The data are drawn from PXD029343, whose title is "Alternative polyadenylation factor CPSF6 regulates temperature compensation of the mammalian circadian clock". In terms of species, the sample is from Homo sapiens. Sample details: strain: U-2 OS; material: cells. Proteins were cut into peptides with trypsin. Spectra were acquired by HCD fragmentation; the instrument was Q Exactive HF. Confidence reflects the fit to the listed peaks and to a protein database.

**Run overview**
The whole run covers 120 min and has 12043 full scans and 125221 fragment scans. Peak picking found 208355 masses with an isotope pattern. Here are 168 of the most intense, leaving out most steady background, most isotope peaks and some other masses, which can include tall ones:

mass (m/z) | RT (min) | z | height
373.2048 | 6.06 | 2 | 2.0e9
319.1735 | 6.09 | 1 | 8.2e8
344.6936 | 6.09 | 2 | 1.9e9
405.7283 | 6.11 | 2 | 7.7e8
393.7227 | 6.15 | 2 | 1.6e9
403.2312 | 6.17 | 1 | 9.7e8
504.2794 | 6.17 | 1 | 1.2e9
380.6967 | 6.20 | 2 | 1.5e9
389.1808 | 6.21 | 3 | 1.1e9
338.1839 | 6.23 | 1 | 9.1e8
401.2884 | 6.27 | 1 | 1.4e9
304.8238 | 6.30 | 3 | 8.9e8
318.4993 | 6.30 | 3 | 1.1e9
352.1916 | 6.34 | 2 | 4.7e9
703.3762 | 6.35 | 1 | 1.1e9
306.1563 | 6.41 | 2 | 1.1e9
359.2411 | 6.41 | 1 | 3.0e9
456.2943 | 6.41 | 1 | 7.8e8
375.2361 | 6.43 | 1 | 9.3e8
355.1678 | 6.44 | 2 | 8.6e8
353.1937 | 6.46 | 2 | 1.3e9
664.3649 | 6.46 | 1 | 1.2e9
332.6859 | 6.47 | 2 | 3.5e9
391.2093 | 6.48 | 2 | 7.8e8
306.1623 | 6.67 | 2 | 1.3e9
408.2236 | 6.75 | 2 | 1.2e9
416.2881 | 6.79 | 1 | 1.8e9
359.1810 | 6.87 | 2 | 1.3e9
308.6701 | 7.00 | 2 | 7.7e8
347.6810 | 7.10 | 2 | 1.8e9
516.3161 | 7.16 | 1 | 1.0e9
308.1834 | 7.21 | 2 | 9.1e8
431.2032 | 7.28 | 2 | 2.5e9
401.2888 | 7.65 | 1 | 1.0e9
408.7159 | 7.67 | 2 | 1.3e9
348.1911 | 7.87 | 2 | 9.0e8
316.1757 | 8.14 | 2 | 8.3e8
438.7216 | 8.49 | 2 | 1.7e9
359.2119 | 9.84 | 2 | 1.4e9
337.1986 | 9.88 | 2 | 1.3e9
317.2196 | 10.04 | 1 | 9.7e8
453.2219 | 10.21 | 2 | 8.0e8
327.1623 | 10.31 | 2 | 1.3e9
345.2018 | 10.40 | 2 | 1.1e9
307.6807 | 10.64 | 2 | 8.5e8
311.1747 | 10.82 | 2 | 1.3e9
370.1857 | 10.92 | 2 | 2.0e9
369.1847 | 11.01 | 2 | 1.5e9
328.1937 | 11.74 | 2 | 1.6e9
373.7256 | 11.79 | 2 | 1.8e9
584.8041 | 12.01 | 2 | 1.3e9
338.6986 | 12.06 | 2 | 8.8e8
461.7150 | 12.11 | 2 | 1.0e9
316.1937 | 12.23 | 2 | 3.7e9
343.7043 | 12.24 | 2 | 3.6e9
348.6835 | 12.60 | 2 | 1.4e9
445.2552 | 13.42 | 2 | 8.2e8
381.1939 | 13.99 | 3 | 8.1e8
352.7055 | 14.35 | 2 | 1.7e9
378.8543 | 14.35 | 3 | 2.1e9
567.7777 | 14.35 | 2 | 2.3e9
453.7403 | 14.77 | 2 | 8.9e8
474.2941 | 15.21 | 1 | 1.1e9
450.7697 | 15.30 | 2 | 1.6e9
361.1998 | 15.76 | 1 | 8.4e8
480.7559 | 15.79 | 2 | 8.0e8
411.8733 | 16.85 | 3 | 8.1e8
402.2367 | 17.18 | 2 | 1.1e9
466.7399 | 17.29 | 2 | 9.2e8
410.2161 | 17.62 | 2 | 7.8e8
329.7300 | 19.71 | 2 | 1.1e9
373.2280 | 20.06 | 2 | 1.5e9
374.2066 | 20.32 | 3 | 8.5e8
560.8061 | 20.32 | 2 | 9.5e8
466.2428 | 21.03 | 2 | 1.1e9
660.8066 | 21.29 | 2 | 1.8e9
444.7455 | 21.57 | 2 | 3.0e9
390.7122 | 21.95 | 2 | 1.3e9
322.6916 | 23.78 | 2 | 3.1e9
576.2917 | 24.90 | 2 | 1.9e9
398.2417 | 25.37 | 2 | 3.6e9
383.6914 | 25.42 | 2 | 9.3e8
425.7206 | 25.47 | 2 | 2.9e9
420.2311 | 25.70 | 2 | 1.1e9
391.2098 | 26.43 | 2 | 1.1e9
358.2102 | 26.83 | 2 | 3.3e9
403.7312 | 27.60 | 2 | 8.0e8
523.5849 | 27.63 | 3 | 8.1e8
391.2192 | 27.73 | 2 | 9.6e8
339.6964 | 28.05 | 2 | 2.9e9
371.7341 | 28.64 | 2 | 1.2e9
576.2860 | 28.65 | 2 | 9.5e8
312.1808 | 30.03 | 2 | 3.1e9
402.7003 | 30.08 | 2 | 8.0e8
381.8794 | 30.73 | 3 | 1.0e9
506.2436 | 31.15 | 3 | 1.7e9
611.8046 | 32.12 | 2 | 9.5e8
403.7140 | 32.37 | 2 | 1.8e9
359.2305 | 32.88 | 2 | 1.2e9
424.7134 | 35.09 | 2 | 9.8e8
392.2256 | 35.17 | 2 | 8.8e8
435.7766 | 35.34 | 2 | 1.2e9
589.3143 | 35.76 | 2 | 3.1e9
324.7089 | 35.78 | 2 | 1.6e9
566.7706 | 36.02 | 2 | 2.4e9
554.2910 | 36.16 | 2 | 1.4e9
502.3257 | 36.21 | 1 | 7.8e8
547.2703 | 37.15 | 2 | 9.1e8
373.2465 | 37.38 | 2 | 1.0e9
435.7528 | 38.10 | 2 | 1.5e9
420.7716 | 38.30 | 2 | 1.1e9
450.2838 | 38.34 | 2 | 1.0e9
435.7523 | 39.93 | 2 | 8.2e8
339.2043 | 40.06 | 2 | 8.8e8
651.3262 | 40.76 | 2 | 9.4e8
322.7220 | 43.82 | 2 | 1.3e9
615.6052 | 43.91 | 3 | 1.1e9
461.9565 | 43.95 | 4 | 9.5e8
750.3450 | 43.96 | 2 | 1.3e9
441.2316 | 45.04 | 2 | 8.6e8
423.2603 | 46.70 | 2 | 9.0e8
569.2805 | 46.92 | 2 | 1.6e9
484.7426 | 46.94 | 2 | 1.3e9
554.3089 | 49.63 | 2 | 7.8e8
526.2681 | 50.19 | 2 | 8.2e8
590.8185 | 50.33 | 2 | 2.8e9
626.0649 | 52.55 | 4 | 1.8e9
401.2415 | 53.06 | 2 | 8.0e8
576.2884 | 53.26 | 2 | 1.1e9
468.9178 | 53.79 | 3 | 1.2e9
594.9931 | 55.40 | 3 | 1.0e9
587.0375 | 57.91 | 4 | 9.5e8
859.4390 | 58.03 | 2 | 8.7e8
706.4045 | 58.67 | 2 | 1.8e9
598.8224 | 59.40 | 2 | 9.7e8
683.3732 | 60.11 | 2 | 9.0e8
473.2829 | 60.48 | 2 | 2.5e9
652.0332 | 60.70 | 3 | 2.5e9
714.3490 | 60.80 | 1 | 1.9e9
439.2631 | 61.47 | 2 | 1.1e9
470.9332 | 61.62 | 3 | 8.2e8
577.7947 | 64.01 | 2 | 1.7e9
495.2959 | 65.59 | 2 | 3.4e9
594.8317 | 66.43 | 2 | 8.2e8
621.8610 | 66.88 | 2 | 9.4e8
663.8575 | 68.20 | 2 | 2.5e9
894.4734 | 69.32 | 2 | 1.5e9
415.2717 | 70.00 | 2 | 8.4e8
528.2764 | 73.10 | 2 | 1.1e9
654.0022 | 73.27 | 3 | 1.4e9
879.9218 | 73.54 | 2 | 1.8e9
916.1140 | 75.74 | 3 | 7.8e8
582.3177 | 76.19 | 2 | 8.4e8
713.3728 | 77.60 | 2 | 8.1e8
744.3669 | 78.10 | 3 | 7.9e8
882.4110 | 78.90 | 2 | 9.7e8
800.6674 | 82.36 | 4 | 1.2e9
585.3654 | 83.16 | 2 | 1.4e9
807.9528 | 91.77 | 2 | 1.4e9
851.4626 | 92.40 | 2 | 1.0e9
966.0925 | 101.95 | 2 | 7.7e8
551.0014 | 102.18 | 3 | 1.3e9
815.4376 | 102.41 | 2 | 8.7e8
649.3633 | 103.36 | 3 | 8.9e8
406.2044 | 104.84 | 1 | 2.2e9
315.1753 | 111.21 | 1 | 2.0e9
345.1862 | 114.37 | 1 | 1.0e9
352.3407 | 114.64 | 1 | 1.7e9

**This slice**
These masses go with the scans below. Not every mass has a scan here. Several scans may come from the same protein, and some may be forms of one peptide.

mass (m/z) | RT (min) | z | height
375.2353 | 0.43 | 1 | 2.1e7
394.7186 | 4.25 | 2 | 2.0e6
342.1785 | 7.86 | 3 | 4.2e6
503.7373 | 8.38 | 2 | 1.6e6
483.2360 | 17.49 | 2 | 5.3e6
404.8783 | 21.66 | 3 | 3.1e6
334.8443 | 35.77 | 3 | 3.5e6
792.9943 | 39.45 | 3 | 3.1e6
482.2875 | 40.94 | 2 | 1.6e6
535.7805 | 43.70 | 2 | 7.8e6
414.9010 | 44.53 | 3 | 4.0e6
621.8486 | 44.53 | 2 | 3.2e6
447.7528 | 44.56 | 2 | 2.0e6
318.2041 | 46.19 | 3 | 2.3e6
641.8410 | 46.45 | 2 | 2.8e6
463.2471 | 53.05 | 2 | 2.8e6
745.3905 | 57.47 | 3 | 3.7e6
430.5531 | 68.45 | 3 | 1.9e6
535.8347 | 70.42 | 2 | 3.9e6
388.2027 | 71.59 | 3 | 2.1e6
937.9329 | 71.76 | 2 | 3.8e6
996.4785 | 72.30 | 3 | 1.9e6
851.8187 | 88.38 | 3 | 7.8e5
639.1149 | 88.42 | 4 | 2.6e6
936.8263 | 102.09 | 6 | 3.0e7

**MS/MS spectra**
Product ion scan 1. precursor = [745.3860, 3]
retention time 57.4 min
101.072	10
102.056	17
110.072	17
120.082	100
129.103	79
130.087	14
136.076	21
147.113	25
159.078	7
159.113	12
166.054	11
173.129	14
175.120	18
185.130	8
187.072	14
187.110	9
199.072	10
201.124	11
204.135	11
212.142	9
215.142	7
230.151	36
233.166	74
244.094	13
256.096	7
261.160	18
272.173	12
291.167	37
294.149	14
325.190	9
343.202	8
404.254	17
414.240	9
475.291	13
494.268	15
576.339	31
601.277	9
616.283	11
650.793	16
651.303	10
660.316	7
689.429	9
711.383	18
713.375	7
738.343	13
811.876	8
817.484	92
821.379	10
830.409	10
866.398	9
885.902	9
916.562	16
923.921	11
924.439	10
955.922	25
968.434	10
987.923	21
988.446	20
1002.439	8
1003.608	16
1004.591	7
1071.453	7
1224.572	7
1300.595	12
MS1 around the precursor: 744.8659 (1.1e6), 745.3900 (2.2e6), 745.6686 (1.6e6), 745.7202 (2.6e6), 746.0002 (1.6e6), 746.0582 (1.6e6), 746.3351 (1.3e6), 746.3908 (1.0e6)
Marked peaks:
* 147.113 = y1 +K
* 204.135 = y2 +G
* 291.167 = y3 +S
* 404.254 = y4 +I
* 475.291 = y5 +A
* 576.339 = y6 +T
* 689.429 = y7 +I
* 817.484 = y9 +AG
* 916.562 = y10 +V
* 230.151 = b2 +TK
* 830.409 = b7
* 616.283 = b12²⁺
* 129.103 = y1-H2O
* 130.087 = y1-NH3
* 187.110 = y2-NH3
* 212.142 = b2-H2O
* 1300.595 = b13-H2O
* 650.793 = b13-H2O²⁺
* 244.094 = internal GGE
* 343.202 = internal AGIT
* 101.072 = immonium Q
* 102.056 = immonium E
Rank 1: TKPQDM(+15.99)ISAGGESVAGITAISGK
Probability: 0.95

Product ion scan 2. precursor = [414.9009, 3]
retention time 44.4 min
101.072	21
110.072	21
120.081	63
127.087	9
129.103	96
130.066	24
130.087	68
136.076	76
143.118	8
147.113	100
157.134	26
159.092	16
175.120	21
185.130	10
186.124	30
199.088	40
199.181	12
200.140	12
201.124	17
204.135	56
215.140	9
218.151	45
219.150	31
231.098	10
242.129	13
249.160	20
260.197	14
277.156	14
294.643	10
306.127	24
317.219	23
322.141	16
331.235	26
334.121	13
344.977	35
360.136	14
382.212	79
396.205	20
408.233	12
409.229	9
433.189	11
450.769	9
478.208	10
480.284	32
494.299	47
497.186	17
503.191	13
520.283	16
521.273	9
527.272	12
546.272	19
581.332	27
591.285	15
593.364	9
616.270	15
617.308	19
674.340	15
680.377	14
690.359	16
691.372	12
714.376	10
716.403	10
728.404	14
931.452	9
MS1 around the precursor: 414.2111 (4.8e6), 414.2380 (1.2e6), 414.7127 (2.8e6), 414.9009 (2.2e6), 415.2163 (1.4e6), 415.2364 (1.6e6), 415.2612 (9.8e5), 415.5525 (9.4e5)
Marked peaks:
* 147.113 = y1 +K
* 204.135 = y2 +G
* 317.219 = y3 +I
* 480.284 = y4 +Y
* 593.364 = y5 +I
* 450.769 = y8²⁺ +HGI
* 382.212 = b7²⁺
* 520.283 = b9²⁺ +YI
* 129.103 = y1-H2O
* 130.087 = y1-NH3
* 186.124 = a2
* 409.229 = prec-NH3³⁺
* 110.072 = immonium H
* 136.076 = immonium Y
Rank 1: NVEHGIIYIGK
Probability: 0.99

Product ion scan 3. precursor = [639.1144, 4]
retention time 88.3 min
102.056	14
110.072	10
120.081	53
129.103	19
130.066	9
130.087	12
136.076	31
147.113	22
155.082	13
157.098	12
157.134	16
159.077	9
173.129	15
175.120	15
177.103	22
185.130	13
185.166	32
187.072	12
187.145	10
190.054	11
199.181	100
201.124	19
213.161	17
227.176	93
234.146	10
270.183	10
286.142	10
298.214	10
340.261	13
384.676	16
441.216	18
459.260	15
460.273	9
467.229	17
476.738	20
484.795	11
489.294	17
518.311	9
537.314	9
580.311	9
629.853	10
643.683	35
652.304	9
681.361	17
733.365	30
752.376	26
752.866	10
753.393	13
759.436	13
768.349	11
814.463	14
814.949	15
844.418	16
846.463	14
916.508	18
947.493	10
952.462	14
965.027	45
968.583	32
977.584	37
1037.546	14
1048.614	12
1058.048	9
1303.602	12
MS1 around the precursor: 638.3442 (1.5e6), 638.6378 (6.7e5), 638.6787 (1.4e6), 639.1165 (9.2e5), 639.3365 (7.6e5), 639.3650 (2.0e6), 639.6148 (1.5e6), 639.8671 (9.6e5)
Marked peaks:
* 147.113 = y1 +K
* 460.273 = y4 +ALE
* 977.584 = y9
* 489.294 = y9²⁺
* 1048.614 = y10 +A
* 814.463 = y16²⁺
* 916.508 = y18²⁺ +GF
* 965.027 = y19²⁺ +P
* 643.683 = y19³⁺
* 1058.048 = y21²⁺ +GE
* 227.176 = b2 +IL
* 340.261 = b3 +I
* 129.103 = y1-H2O
* 130.087 = y1-NH3
* 130.066 = y2-NH3²⁺
* 580.311 = y5-NH3
* 199.181 = a2
* 155.082 = internal PG
* 157.098 = internal VG
* 157.134 = internal LA-CO
* 159.077 = internal GE-CO
* 185.130 = internal LA
* 185.166 = internal IV-CO
* 187.072 = internal GE
* 213.161 = internal IV
* 270.183 = internal IVG
* 286.142 = internal VGE
* 518.311 = internal PAVIH
* 102.056 = immonium E
* 110.072 = immonium H
* 120.081 = immonium F
Rank 1: ILIVGEPGFGQGSHLAPAVIHALEK
Probability: 0.90

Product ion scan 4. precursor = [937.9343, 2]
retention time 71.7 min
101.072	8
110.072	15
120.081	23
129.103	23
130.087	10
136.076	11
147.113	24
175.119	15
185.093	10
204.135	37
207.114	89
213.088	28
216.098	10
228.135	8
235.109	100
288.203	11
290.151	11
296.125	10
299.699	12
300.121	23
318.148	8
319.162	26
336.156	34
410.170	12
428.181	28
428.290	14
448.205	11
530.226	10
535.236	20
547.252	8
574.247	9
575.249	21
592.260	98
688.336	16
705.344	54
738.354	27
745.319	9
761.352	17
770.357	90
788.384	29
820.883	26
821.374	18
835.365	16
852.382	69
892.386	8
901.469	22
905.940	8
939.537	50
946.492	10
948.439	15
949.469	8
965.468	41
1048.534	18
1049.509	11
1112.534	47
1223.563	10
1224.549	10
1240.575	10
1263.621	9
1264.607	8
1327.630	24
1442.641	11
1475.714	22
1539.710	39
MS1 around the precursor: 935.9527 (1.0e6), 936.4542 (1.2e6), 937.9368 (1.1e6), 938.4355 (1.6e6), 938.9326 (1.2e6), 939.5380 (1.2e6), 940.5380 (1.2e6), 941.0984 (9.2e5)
Marked peaks:
* 147.113 = y1 +K
* 204.135 = y2 +G
* 319.162 = y3 +D
* 448.205 = y4 +E
* 535.236 = y5 +S
* 592.260 = y6 +G
* 705.344 = y7 +I
* 852.382 = y8 +M(+15.99)
* 965.468 = y9 +I
* 1112.534 = y10 +F
* 1240.575 = y11 +Q
* 1327.630 = y12 +S
* 1442.641 = y13 +D
* 1539.710 = y14 +P
* 770.357 = y14²⁺
* 820.883 = y15²⁺ +T
* 235.109 = b2 +SF
* 336.156 = b3 +T
* 129.103 = y1-H2O
* 130.087 = y1-NH3
* 574.247 = y6-H2O
* 788.384 = y8-CH4SO
* 835.365 = y8-NH3
* 901.469 = y9-CH4SO
* 948.439 = y9-NH3
* 1048.534 = y10-CH4SO
* 1223.563 = y11-NH3
* 1263.621 = y12-CH4SO
* 1475.714 = y14-CH4SO
* 738.354 = y14-CH4SO²⁺
* 761.352 = y14-H2O²⁺
* 318.148 = b3-H2O
* 530.226 = b5-H2O
* 745.319 = b7-H2O
* 892.386 = b8-H2O
* 207.114 = a2
* 185.093 = internal PD-CO
* 213.088 = internal PD
* 216.098 = internal SQ
* 300.121 = internal PDS
* 428.181 = internal PDSQ
* 575.249 = internal PDSQF
* 688.336 = internal PDSQFI
* 101.072 = immonium Q
* 120.081 = immonium F
Rank 1: SFTPDSQFIM(+15.99)IGSEDGK
Probability: 0.99

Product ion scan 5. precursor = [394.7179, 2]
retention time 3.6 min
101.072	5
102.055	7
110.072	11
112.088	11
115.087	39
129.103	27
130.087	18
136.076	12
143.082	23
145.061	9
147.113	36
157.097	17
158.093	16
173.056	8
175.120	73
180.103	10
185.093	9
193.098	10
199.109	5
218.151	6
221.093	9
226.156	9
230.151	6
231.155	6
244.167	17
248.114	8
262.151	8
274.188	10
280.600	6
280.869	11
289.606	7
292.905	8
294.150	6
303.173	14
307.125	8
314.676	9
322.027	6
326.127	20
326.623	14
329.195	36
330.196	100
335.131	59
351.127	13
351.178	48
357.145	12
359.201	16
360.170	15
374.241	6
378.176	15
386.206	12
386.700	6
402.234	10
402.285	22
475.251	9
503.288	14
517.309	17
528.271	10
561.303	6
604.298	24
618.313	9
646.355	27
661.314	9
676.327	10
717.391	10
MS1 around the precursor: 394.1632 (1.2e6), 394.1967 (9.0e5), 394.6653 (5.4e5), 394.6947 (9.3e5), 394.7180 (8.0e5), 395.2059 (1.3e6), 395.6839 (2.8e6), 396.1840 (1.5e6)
Marked peaks:
* 147.113 = y1 +K
* 402.285 = y3 +VR
* 517.309 = y4 +D
* 646.355 = y5 +E
* 717.391 = y6 +A
* 359.201 = y6²⁺
* 143.082 = b2 +AA
* 129.103 = y1-H2O
* 130.087 = y1-NH3
* 314.676 = y5-H2O²⁺
* 115.087 = a2
* 386.206 = prec-NH3²⁺
* 102.055 = immonium E
* 112.088 = immonium R-NH3
Rank 1: AAEDVRK
Probability: 0.99

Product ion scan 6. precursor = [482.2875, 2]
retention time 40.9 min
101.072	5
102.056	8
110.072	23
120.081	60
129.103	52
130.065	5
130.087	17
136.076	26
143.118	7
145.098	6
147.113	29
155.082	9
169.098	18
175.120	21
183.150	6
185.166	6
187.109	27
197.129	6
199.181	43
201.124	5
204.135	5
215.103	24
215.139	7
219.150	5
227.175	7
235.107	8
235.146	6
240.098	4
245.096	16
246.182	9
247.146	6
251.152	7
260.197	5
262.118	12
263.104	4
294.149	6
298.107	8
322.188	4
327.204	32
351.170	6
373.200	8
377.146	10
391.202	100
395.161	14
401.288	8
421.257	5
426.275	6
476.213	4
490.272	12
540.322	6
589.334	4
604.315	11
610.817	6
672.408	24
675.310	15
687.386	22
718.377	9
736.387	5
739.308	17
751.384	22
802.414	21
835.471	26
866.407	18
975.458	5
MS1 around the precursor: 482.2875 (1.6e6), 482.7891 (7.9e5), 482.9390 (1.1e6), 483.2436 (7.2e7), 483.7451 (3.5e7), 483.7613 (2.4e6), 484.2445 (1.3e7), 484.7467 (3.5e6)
Marked peaks:
* 175.120 = y1 +R
* 401.288 = y3 +LI
* 672.408 = y6 +GVD
* 835.471 = y7 +Y
* 136.076 = immonium Y
Rank 1: KYGVDLIR
Probability: 0.90
Probably co-isolated: VDFNVPM(+15.99)K, charge 2, m/z 483.24; its peaks: y1 147.113, b2 215.103, y2 294.149, y3 391.202, b4 476.213, y4 490.272, y5 604.315, y6 751.384, y7 866.407

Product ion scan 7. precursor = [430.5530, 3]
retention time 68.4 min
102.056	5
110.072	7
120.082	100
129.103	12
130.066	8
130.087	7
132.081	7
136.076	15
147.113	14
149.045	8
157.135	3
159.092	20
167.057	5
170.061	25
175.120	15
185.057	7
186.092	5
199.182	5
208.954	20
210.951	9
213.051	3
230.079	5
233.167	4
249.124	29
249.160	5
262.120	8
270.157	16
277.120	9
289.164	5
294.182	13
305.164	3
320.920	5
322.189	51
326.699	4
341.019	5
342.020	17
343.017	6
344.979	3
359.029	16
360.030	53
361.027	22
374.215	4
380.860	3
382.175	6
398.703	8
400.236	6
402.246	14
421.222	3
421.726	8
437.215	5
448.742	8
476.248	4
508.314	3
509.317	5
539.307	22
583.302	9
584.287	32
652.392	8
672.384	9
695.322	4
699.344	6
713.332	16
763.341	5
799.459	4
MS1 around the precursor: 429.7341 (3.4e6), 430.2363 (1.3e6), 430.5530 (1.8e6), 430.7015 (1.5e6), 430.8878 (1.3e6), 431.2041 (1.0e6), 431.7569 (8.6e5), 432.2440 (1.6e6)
Marked peaks:
* 175.120 = y1 +R
* 289.164 = y2 +N
* 402.246 = y3 +L
* 539.307 = y4 +H
* 270.157 = y4²⁺
* 652.392 = y5 +L
* 326.699 = y5²⁺
* 799.459 = y6 +F
* 400.236 = y6²⁺
* 230.079 = b2 +DN
* 448.742 = y7-NH3²⁺
* 213.051 = b2-NH3
* 110.072 = immonium H
* 120.082 = immonium F
Rank 1: DNFNFLHLNR
Probability: 0.99

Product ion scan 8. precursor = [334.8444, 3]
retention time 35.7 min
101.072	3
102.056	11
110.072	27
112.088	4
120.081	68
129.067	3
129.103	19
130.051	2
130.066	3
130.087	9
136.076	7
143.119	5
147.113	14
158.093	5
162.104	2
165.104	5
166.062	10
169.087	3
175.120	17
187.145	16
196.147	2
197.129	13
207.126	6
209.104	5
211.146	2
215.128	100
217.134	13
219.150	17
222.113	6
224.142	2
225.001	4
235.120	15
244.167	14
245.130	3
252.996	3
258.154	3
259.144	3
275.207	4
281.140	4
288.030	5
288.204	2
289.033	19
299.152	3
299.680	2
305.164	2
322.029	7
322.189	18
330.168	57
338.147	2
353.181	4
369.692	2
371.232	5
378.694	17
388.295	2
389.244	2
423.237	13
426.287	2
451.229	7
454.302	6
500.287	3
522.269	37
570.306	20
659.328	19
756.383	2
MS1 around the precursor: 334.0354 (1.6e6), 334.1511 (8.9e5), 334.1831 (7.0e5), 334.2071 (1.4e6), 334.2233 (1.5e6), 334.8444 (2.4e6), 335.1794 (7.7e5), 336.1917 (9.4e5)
Marked peaks:
* 175.120 = y1 +R
* 322.189 = y2 +F
* 451.229 = y3 +E
* 522.269 = y4 +A
* 659.328 = y5 +H
* 330.168 = y5²⁺
* 756.383 = y6 +P
* 378.694 = y6²⁺
* 158.093 = y1-NH3
* 305.164 = y2-NH3
* 369.692 = y6-H2O²⁺
* 219.150 = a2
* 207.126 = internal PH-CO
* 209.104 = internal HA
* 217.134 = internal FP-CO
* 235.120 = internal PH
* 245.130 = internal FP
* 338.147 = internal HAE
* 102.056 = immonium E
* 110.072 = immonium H
* 112.088 = immonium R-NH3
* 120.081 = immonium F
Rank 1: VFPHAEFR
Probability: 0.99

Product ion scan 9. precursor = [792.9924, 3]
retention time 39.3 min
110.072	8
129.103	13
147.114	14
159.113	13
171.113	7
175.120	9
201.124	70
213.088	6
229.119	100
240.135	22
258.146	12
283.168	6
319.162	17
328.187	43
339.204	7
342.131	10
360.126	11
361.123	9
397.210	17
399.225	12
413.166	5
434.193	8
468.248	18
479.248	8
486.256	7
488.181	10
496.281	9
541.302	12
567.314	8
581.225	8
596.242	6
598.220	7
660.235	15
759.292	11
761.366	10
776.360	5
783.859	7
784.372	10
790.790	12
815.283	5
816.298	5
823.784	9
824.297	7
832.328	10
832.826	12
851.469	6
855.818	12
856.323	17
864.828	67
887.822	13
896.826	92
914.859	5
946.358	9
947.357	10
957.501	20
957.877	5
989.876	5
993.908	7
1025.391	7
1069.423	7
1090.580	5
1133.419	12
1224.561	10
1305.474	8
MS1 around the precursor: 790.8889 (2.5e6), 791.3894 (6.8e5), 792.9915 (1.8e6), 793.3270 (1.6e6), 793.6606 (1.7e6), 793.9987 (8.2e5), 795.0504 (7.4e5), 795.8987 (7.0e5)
Marked peaks:
* 147.114 = y1 +K
* 319.162 = y3 +GD
* 434.193 = y4 +D
* 581.225 = y5 +M(+15.99)
* 832.328 = y7 +NH
* 947.357 = y8 +D
* 1133.419 = y10 +GE
* 1305.474 = y12 +GD
* 790.790 = y14²⁺ +M(+15.99)Q
* 896.826 = y16²⁺ +PD
* 946.358 = y17²⁺ +V
* 989.876 = y18²⁺ +S
* 1025.391 = y19²⁺ +A
* 229.119 = b2 +DL
* 328.187 = b3 +V
* 399.225 = b4 +A
* 486.256 = b5 +S
* 129.103 = y1-H2O
* 1069.423 = y10-CH4SO
* 864.828 = y16-CH4SO²⁺
* 887.822 = y16-H2O²⁺
* 957.877 = y18-CH4SO²⁺
* 468.248 = b5-H2O
* 567.314 = b6-H2O
* 201.124 = a2
* 171.113 = internal VA
* 213.088 = internal PD
* 240.135 = internal VAS-H2O
* 258.146 = internal VAS
* 360.126 = internal PDM(+15.99)
* 488.181 = internal PDM(+15.99)Q
* 660.235 = internal PDM(+15.99)QGD
* 110.072 = immonium H
Rank 1: DLVASVPDM(+15.99)QGDGEDNHM(+15.99)DGDK
Probability: 0.99

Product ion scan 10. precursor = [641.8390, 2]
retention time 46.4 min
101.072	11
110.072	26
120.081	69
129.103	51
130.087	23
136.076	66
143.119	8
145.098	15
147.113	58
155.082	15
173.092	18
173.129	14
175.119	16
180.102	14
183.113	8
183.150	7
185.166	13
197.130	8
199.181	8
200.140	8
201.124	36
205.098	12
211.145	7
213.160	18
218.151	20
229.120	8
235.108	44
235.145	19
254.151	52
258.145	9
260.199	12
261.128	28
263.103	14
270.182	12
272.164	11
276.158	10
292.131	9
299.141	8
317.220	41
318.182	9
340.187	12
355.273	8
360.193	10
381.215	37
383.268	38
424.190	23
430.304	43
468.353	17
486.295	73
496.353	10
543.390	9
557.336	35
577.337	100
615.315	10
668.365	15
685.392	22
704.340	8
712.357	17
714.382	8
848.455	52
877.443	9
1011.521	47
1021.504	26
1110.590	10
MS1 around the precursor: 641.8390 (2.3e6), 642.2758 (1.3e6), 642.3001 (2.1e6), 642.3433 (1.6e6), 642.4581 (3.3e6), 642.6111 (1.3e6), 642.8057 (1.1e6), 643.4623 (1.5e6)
Marked peaks:
* 147.113 = y1 +K
* 276.158 = y2 +E
* 486.295 = y4 +PL
* 557.336 = y5 +A
* 685.392 = y6 +Q
* 848.455 = y7 +Y
* 1011.521 = y8 +Y
* 1110.590 = y9 +V
* 173.092 = b2 +AT
* 272.164 = b3 +V
* 129.103 = y1-H2O
* 130.087 = y1-NH3
* 258.145 = y2-H2O
* 668.365 = y6-NH3
* 155.082 = b2-H2O
* 254.151 = b3-H2O
* 145.098 = a2
* 340.187 = internal PLE
* 101.072 = immonium Q
* 136.076 = immonium Y
Rank 1: ATVYYQAPLEK
Probability: 0.99

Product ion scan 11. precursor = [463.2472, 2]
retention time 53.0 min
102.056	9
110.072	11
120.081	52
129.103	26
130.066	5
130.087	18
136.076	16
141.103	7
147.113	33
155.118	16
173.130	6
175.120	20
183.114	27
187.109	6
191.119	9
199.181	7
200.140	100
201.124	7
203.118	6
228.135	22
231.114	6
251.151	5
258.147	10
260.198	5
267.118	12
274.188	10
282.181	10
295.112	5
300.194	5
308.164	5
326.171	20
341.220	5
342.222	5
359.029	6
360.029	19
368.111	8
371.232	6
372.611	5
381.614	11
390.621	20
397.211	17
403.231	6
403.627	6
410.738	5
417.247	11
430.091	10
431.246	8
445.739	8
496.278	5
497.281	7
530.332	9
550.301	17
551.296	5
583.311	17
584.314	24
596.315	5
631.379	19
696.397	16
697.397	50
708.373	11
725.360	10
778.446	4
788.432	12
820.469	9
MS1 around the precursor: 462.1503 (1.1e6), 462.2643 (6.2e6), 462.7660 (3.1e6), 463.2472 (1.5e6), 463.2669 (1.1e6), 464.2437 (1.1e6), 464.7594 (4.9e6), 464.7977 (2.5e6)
Marked peaks:
* 175.120 = y1 +R
* 417.247 = y3 +LE
* 530.332 = y4 +I
* 631.379 = y5 +T
* 778.446 = y6 +F
* 295.112 = b2 +M(+15.99)F
* 231.114 = b2-CH4SO
* 267.118 = a2
* 431.246 = prec-CH4SO²⁺
* 102.056 = immonium E
* 120.081 = immonium F
Rank 1: M(+15.99)FTILER
Probability: 0.99

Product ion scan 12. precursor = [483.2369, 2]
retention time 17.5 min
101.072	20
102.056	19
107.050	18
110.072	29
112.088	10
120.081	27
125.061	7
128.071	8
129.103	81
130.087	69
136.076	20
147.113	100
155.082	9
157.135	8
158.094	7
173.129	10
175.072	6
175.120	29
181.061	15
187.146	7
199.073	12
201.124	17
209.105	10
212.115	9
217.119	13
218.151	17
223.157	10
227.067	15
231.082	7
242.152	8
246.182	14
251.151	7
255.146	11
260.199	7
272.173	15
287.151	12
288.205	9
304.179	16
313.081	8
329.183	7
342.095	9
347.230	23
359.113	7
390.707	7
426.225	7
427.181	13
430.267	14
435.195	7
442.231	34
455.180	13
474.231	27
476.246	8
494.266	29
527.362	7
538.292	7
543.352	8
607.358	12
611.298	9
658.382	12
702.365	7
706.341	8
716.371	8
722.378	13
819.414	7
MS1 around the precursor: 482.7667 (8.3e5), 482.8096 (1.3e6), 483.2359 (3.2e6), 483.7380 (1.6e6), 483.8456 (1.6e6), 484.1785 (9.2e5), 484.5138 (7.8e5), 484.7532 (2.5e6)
Marked peaks:
* 147.113 = y1 +K
* 246.182 = y2 +V
* 347.230 = y3 +T
* 494.266 = y4 +M(+15.99)
* 304.179 = y5²⁺ +L
* 722.378 = y6 +D
* 129.103 = y1-H2O
* 130.087 = y1-NH3
* 430.267 = y4-CH4SO
* 543.352 = y5-CH4SO
* 658.382 = y6-CH4SO
* 227.067 = b2-NH3
* 342.095 = b3-NH3
* 455.180 = b4-NH3
* 101.072 = a1
* 474.231 = prec-H2O²⁺
Rank 1: QDDLM(+15.99)TVK
Probability: 0.99

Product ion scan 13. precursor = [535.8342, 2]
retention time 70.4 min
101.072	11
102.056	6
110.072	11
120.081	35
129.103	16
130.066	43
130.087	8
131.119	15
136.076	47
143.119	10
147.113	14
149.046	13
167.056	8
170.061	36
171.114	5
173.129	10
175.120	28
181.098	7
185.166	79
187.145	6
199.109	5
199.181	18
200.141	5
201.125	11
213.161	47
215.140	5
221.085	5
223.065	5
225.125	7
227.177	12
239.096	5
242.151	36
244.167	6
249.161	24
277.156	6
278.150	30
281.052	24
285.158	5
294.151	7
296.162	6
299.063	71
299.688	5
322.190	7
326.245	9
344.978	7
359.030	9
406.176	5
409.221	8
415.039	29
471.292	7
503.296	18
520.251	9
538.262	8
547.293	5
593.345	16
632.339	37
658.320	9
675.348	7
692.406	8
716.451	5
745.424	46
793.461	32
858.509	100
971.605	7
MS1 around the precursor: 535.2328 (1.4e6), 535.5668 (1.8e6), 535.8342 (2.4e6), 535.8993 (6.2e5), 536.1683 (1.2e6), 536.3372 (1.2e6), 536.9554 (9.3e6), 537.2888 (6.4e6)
Marked peaks:
* 175.120 = y1 +R
* 503.296 = y4 +NLT
* 632.339 = y5 +E
* 745.424 = y6 +L
* 858.509 = y7 +L
* 213.161 = b2 +VI
* 326.245 = b3 +L
* 185.166 = a2
* 102.056 = immonium E
Rank 1: VILLENLTR
Probability: 0.99

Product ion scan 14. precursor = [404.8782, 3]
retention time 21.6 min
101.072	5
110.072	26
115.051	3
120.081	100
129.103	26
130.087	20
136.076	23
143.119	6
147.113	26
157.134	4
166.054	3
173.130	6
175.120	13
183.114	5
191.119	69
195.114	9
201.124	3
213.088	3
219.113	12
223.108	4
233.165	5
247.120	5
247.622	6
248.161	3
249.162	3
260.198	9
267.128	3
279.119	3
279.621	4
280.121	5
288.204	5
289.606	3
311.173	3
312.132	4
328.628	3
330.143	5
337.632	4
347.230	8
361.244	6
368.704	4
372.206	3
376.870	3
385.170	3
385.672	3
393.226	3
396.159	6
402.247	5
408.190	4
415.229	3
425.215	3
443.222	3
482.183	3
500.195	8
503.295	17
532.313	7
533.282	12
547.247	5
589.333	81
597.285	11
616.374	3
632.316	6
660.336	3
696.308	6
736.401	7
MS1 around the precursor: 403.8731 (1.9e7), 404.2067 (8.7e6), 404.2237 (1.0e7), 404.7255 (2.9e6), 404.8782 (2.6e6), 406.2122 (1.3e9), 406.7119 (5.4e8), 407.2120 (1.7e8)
Marked peaks:
* 175.120 = y1 +R
* 288.204 = y2 +I
* 402.247 = y3 +N
* 503.295 = y4 +T
* 616.374 = y5 +L
* 500.195 = b5
* 482.183 = b5-H2O
* 110.072 = immonium H
Rank 1: M(+15.99)GHSAPLTNIR
Probability: 0.90
Probably co-isolated: AFGGQSLK, charge 2, m/z 404.22; its peaks: y1 147.113, b2 219.113, y2 260.198, y3 347.230, y5 532.313, y6 589.333, y7 736.401

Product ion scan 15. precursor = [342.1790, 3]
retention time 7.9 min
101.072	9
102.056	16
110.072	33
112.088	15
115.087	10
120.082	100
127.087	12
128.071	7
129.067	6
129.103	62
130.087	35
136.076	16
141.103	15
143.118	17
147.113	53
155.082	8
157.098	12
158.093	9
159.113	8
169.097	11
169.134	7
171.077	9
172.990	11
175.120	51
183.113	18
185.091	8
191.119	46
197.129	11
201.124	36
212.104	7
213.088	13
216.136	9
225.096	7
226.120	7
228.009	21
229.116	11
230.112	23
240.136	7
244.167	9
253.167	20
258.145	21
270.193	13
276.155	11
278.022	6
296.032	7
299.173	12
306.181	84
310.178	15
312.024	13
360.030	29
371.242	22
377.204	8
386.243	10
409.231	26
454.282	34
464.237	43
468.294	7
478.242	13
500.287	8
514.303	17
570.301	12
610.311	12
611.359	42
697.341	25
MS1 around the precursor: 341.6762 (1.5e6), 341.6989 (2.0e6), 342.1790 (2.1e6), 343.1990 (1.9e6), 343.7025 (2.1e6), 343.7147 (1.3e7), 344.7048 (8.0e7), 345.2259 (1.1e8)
Marked peaks:
* 175.120 = y1 +R
* 409.231 = y3 +PH
* 610.311 = y5 +SN
* 697.341 = y6 +S
* 229.116 = b2 +VE
* 158.093 = y1-NH3
* 310.178 = b3-H2O
* 201.124 = a2
* 102.056 = immonium E
* 110.072 = immonium H
* 112.088 = immonium R-NH3
Rank 1: VEVSSNPHR
Probability: 0.99

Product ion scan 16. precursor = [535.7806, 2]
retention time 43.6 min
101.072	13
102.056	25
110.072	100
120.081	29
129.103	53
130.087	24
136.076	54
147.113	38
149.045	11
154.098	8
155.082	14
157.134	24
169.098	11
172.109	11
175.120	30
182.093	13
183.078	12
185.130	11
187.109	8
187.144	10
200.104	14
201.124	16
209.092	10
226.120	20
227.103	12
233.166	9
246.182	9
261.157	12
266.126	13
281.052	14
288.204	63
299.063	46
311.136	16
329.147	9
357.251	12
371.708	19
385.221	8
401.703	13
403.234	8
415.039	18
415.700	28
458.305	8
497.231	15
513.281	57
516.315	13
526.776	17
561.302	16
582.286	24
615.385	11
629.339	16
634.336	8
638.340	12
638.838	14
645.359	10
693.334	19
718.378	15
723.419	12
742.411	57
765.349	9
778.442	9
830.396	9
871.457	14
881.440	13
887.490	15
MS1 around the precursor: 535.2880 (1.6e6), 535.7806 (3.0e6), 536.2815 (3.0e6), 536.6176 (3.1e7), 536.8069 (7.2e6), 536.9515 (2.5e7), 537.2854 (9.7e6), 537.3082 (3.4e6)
Marked peaks:
* 175.120 = y1 +R
* 288.204 = y2 +L
* 403.234 = y3 +D
* 516.315 = y4 +L
* 645.359 = y5 +E
* 742.411 = y6 +P
* 371.708 = y6²⁺
* 871.457 = y7 +E
* 200.104 = b2 +QA
* 329.147 = b3 +E
* 385.221 = y3-H2O
* 182.093 = b2-H2O
* 183.078 = b2-NH3
* 311.136 = b3-H2O
* 765.349 = b7-H2O
* 101.072 = a1
* 172.109 = a2
* 526.776 = prec-H2O²⁺
* 102.056 = immonium E
Rank 1: QAEPELDLR
Probability: 0.99

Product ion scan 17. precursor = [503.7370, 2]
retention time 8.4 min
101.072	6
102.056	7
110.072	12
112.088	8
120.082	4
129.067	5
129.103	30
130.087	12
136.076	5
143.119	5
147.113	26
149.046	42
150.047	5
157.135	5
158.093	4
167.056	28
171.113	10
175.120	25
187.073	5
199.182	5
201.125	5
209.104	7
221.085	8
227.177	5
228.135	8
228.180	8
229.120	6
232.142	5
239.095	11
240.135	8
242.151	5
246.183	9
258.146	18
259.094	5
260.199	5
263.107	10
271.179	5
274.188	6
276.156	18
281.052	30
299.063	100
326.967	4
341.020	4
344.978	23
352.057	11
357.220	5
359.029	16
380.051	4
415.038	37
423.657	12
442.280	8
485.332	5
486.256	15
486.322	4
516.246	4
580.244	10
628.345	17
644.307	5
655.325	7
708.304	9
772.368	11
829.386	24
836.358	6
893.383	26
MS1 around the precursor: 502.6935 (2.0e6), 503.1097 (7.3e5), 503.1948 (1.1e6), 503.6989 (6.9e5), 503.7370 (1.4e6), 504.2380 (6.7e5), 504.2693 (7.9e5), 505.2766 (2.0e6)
Marked peaks:
* 175.120 = y1 +R
* 580.244 = y4 +EM(+15.99)E
* 708.304 = y5 +Q
* 836.358 = y7 +GA
* 893.383 = y8 +G
* 171.113 = b2 +IG
* 228.135 = b3 +G
* 158.093 = y1-NH3
* 516.246 = y4-CH4SO
* 644.307 = y5-CH4SO
* 772.368 = y7-CH4SO
* 829.386 = y8-CH4SO
* 143.119 = a2
* 101.072 = immonium Q
* 102.056 = immonium E
* 112.088 = immonium R-NH3
Rank 1: IGGAQEM(+15.99)ER
Probability: 0.90

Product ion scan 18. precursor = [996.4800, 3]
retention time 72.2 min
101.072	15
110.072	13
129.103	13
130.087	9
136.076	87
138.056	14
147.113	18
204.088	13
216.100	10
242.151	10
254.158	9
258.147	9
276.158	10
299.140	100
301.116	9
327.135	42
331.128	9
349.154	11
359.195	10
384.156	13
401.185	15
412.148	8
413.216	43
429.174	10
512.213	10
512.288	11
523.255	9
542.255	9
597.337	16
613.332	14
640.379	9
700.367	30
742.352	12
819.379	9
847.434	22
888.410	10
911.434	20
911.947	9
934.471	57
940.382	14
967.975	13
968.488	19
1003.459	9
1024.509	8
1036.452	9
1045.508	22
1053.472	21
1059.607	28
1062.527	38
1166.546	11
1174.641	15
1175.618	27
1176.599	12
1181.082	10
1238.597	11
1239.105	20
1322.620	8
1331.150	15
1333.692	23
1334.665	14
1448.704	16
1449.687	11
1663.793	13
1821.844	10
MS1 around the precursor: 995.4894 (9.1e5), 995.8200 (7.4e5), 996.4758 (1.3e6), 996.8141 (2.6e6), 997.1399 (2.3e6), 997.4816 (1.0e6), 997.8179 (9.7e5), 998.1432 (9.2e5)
Marked peaks:
* 147.113 = y1 +K
* 276.158 = y2 +E
* 413.216 = y3 +H
* 512.288 = y4 +V
* 613.332 = y5 +T
* 700.367 = y6 +S
* 847.434 = y7 +F
* 934.471 = y8 +S
* 1062.527 = y9 +Q
* 1175.618 = y10 +L
* 1333.692 = y12 +GT
* 1448.704 = y13 +D
* 1663.793 = y15 +SQ
* 1821.844 = y17 +SA
* 911.434 = y17²⁺
* 967.975 = y18²⁺ +L
* 1024.509 = y19²⁺ +I
* 1181.082 = y22²⁺ +GQQ
* 1238.597 = y23²⁺ +N(+0.98)
* 1331.150 = y25²⁺ +GQ
* 327.135 = b2 +YY
* 384.156 = b3 +G
* 512.213 = b4 +Q
* 940.382 = b8
* 1053.472 = b9 +I
* 1166.546 = b10 +L
* 129.103 = y1-H2O
* 130.087 = y1-NH3
* 258.147 = y2-H2O
* 1045.508 = y9-NH3
* 523.255 = y9-NH3²⁺
* 1322.620 = y25-NH3²⁺
* 1036.452 = b9-NH3
* 299.140 = a2
* 216.100 = internal SQ
* 242.151 = internal QI
* 301.116 = internal GQN(+0.98)
* 331.128 = internal SQD
* 349.154 = internal YGQ
* 359.195 = internal LSAS
* 429.174 = internal QN(+0.98)GQ
* 101.072 = immonium Q
* 110.072 = immonium H
* 136.076 = immonium Y
* 1239.105 = y23²⁺ isotope
Rank 1: YYGQN(+0.98)GQQILSASQDGTLQSFSTVHEK
Probability: 0.98

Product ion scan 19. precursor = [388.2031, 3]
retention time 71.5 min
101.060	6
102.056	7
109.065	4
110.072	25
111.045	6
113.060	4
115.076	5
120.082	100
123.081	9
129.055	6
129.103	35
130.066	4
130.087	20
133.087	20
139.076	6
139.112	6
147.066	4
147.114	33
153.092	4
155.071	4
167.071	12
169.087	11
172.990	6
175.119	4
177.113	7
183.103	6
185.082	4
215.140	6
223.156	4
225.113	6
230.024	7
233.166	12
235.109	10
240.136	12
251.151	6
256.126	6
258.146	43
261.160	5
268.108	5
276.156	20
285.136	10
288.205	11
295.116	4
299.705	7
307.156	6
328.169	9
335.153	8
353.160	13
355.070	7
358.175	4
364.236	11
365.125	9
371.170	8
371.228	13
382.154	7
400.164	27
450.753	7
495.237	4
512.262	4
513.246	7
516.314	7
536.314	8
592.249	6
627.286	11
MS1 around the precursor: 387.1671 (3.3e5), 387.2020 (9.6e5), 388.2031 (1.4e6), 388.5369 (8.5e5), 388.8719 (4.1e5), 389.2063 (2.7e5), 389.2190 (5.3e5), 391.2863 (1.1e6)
Marked peaks:
* 147.114 = y1 +K
* 276.156 = y2 +E
* 536.314 = y4 +FL
* 450.753 = y7²⁺ +HIN
* 400.164 = b3 +DFH
* 513.246 = b4 +I
* 627.286 = b5 +N
* 129.103 = y1-H2O
* 130.087 = y1-NH3
* 258.146 = y2-H2O
* 130.066 = y2-NH3²⁺
* 371.228 = y3-H2O
* 382.154 = b3-H2O
* 495.237 = b4-H2O
* 235.109 = a2
* 223.156 = internal HI-CO
* 233.166 = internal FL-CO
* 251.151 = internal HI
* 261.160 = internal FL
* 285.136 = internal FH
* 512.262 = internal FHIN
* 102.056 = immonium E
* 110.072 = immonium H
* 120.082 = immonium F
Rank 1: DFHINFLEK
Probability: 0.99

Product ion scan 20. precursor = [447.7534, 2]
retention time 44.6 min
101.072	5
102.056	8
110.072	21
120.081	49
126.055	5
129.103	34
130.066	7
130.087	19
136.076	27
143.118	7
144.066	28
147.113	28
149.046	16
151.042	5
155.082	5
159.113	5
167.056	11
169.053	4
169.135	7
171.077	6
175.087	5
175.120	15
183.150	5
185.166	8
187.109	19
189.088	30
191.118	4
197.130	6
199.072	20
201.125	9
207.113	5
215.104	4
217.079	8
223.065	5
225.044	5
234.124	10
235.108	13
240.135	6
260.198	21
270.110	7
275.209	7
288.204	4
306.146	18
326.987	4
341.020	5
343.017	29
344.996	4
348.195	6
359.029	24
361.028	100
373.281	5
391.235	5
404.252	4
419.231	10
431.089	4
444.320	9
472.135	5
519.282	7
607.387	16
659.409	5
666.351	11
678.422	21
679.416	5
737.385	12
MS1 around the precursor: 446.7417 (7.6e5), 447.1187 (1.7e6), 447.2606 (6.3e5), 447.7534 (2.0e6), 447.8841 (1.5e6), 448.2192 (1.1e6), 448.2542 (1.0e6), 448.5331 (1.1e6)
Marked peaks:
* 147.113 = y1 +K
* 260.198 = y2 +I
* 373.281 = y3 +I
* 444.320 = y4 +A
* 607.387 = y5 +Y
* 678.422 = y6 +A
* 217.079 = b2 +DT
* 129.103 = y1-H2O
* 130.087 = y1-NH3
* 199.072 = b2-H2O
* 270.110 = b3-H2O
* 189.088 = a2
* 306.146 = internal AYA
* 348.195 = internal YAI
* 419.231 = internal AYAI
* 136.076 = immonium Y
Rank 1: DTAYAIIK
Probability: 0.99

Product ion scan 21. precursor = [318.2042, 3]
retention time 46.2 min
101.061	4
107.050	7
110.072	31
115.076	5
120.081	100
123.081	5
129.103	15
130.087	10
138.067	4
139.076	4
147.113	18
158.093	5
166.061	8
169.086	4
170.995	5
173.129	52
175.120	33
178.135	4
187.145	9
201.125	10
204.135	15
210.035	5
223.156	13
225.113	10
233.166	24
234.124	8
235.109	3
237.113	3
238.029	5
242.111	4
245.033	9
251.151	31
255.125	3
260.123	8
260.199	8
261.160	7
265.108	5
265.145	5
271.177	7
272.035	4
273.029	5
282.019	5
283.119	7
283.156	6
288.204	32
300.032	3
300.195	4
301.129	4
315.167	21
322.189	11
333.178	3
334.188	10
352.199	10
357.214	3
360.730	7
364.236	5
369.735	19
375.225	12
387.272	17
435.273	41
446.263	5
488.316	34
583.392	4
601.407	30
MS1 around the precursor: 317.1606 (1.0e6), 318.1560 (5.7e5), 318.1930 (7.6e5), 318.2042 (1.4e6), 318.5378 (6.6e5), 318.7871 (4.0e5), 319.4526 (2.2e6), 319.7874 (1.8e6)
Marked peaks:
* 175.120 = y1 +R
* 288.204 = y2 +L
* 387.272 = y3 +V
* 488.316 = y4 +T
* 601.407 = y5 +L
* 369.735 = y6²⁺ +H
* 352.199 = b3 +TLH
* 158.093 = y1-NH3
* 271.177 = y2-NH3
* 583.392 = y5-H2O
* 360.730 = y6-H2O²⁺
* 334.188 = b3-H2O
* 187.145 = a2
* 364.236 = internal LHL
* 110.072 = immonium H
Rank 1: TLHLTVLR
Probability: 0.98

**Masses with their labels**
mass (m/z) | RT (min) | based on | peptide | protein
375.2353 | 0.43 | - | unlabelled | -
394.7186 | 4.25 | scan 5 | AAEDVRK | ACBD7
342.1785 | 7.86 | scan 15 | VEVSSNPHR | CUL7 (or a close relative)
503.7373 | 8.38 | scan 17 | IGGAQEM(+15.99)ER | CUL7
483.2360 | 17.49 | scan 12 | QDDLM(+15.99)TVK | MICU2
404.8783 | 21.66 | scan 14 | M(+15.99)GHSAPLTNIR | WDR36
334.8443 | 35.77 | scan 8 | VFPHAEFR | ATAD2
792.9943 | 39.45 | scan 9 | DLVASVPDM(+15.99)QGDGEDNHM(+15.99)DGDK | DRAP1
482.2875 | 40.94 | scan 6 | KYGVDLIR | WDR82
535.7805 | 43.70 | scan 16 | QAEPELDLR | CAST
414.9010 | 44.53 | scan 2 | NVEHGIIYIGK | MICU2
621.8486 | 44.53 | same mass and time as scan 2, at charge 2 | NVEHGIIYIGK | MICU2
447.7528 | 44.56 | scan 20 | DTAYAIIK | ATAD2
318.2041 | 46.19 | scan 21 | TLHLTVLR | CUL7 (or a close relative)
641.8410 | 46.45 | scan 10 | ATVYYQAPLEK | ATAD2
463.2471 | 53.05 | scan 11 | M(+15.99)FTILER | EXOC3
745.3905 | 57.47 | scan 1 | TKPQDM(+15.99)ISAGGESVAGITAISGK | CAST
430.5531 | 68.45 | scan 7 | DNFNFLHLNR | ATAD2
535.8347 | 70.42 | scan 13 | VILLENLTR | CUL7
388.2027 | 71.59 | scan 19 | DFHINFLEK | GPT2
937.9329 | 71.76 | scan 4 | SFTPDSQFIM(+15.99)IGSEDGK | WDR82
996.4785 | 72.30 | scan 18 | YYGQN(+0.98)GQQILSASQDGTLQSFSTVHEK | WDR36
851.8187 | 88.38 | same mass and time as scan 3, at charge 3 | ILIVGEPGFGQGSHLAPAVIHALEK | ATAD2
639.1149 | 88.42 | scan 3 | ILIVGEPGFGQGSHLAPAVIHALEK | ATAD2
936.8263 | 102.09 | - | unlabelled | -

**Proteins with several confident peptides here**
- Scans 1 and 16: 2 peptides of Calpastatin (CAST, P20810). These scans cover residues 101-123 and 302-310 of its 708 residues.
- Scans 2 and 12: 2 peptides of Calcium uptake protein 2, mitochondrial (MICU2, Q8IYU8). These scans cover residues 72-82 and 207-214 of its 434 residues.
- Scans 3, 7, 8, 10 and 20: 5 peptides of ATPase family AAA domain-containing protein 2 (ATAD2, Q6PL18). These scans cover residues 301-311, 723-730, 773-782, 795-819 and 1083-1090 of its 1390 residues.
- Scans 4 and 6: 2 peptides of WD repeat-containing protein 82 (WDR82, Q6UXN9). These scans cover residues 63-70 and 246-262 of its 313 residues.
- Scans 13, 15, 17 and 21: 4 peptides of Cullin-7 (CUL7, Q14999). These scans cover residues 681-688, 844-852, 932-940 and 1233-1241 of its 1698 residues. 2 of the peptides could also come from a close relative.
- Scans 14 and 18: 2 peptides of WD repeat-containing protein 36 (WDR36, Q8NI36). These scans cover residues 320-357 of its 895 residues.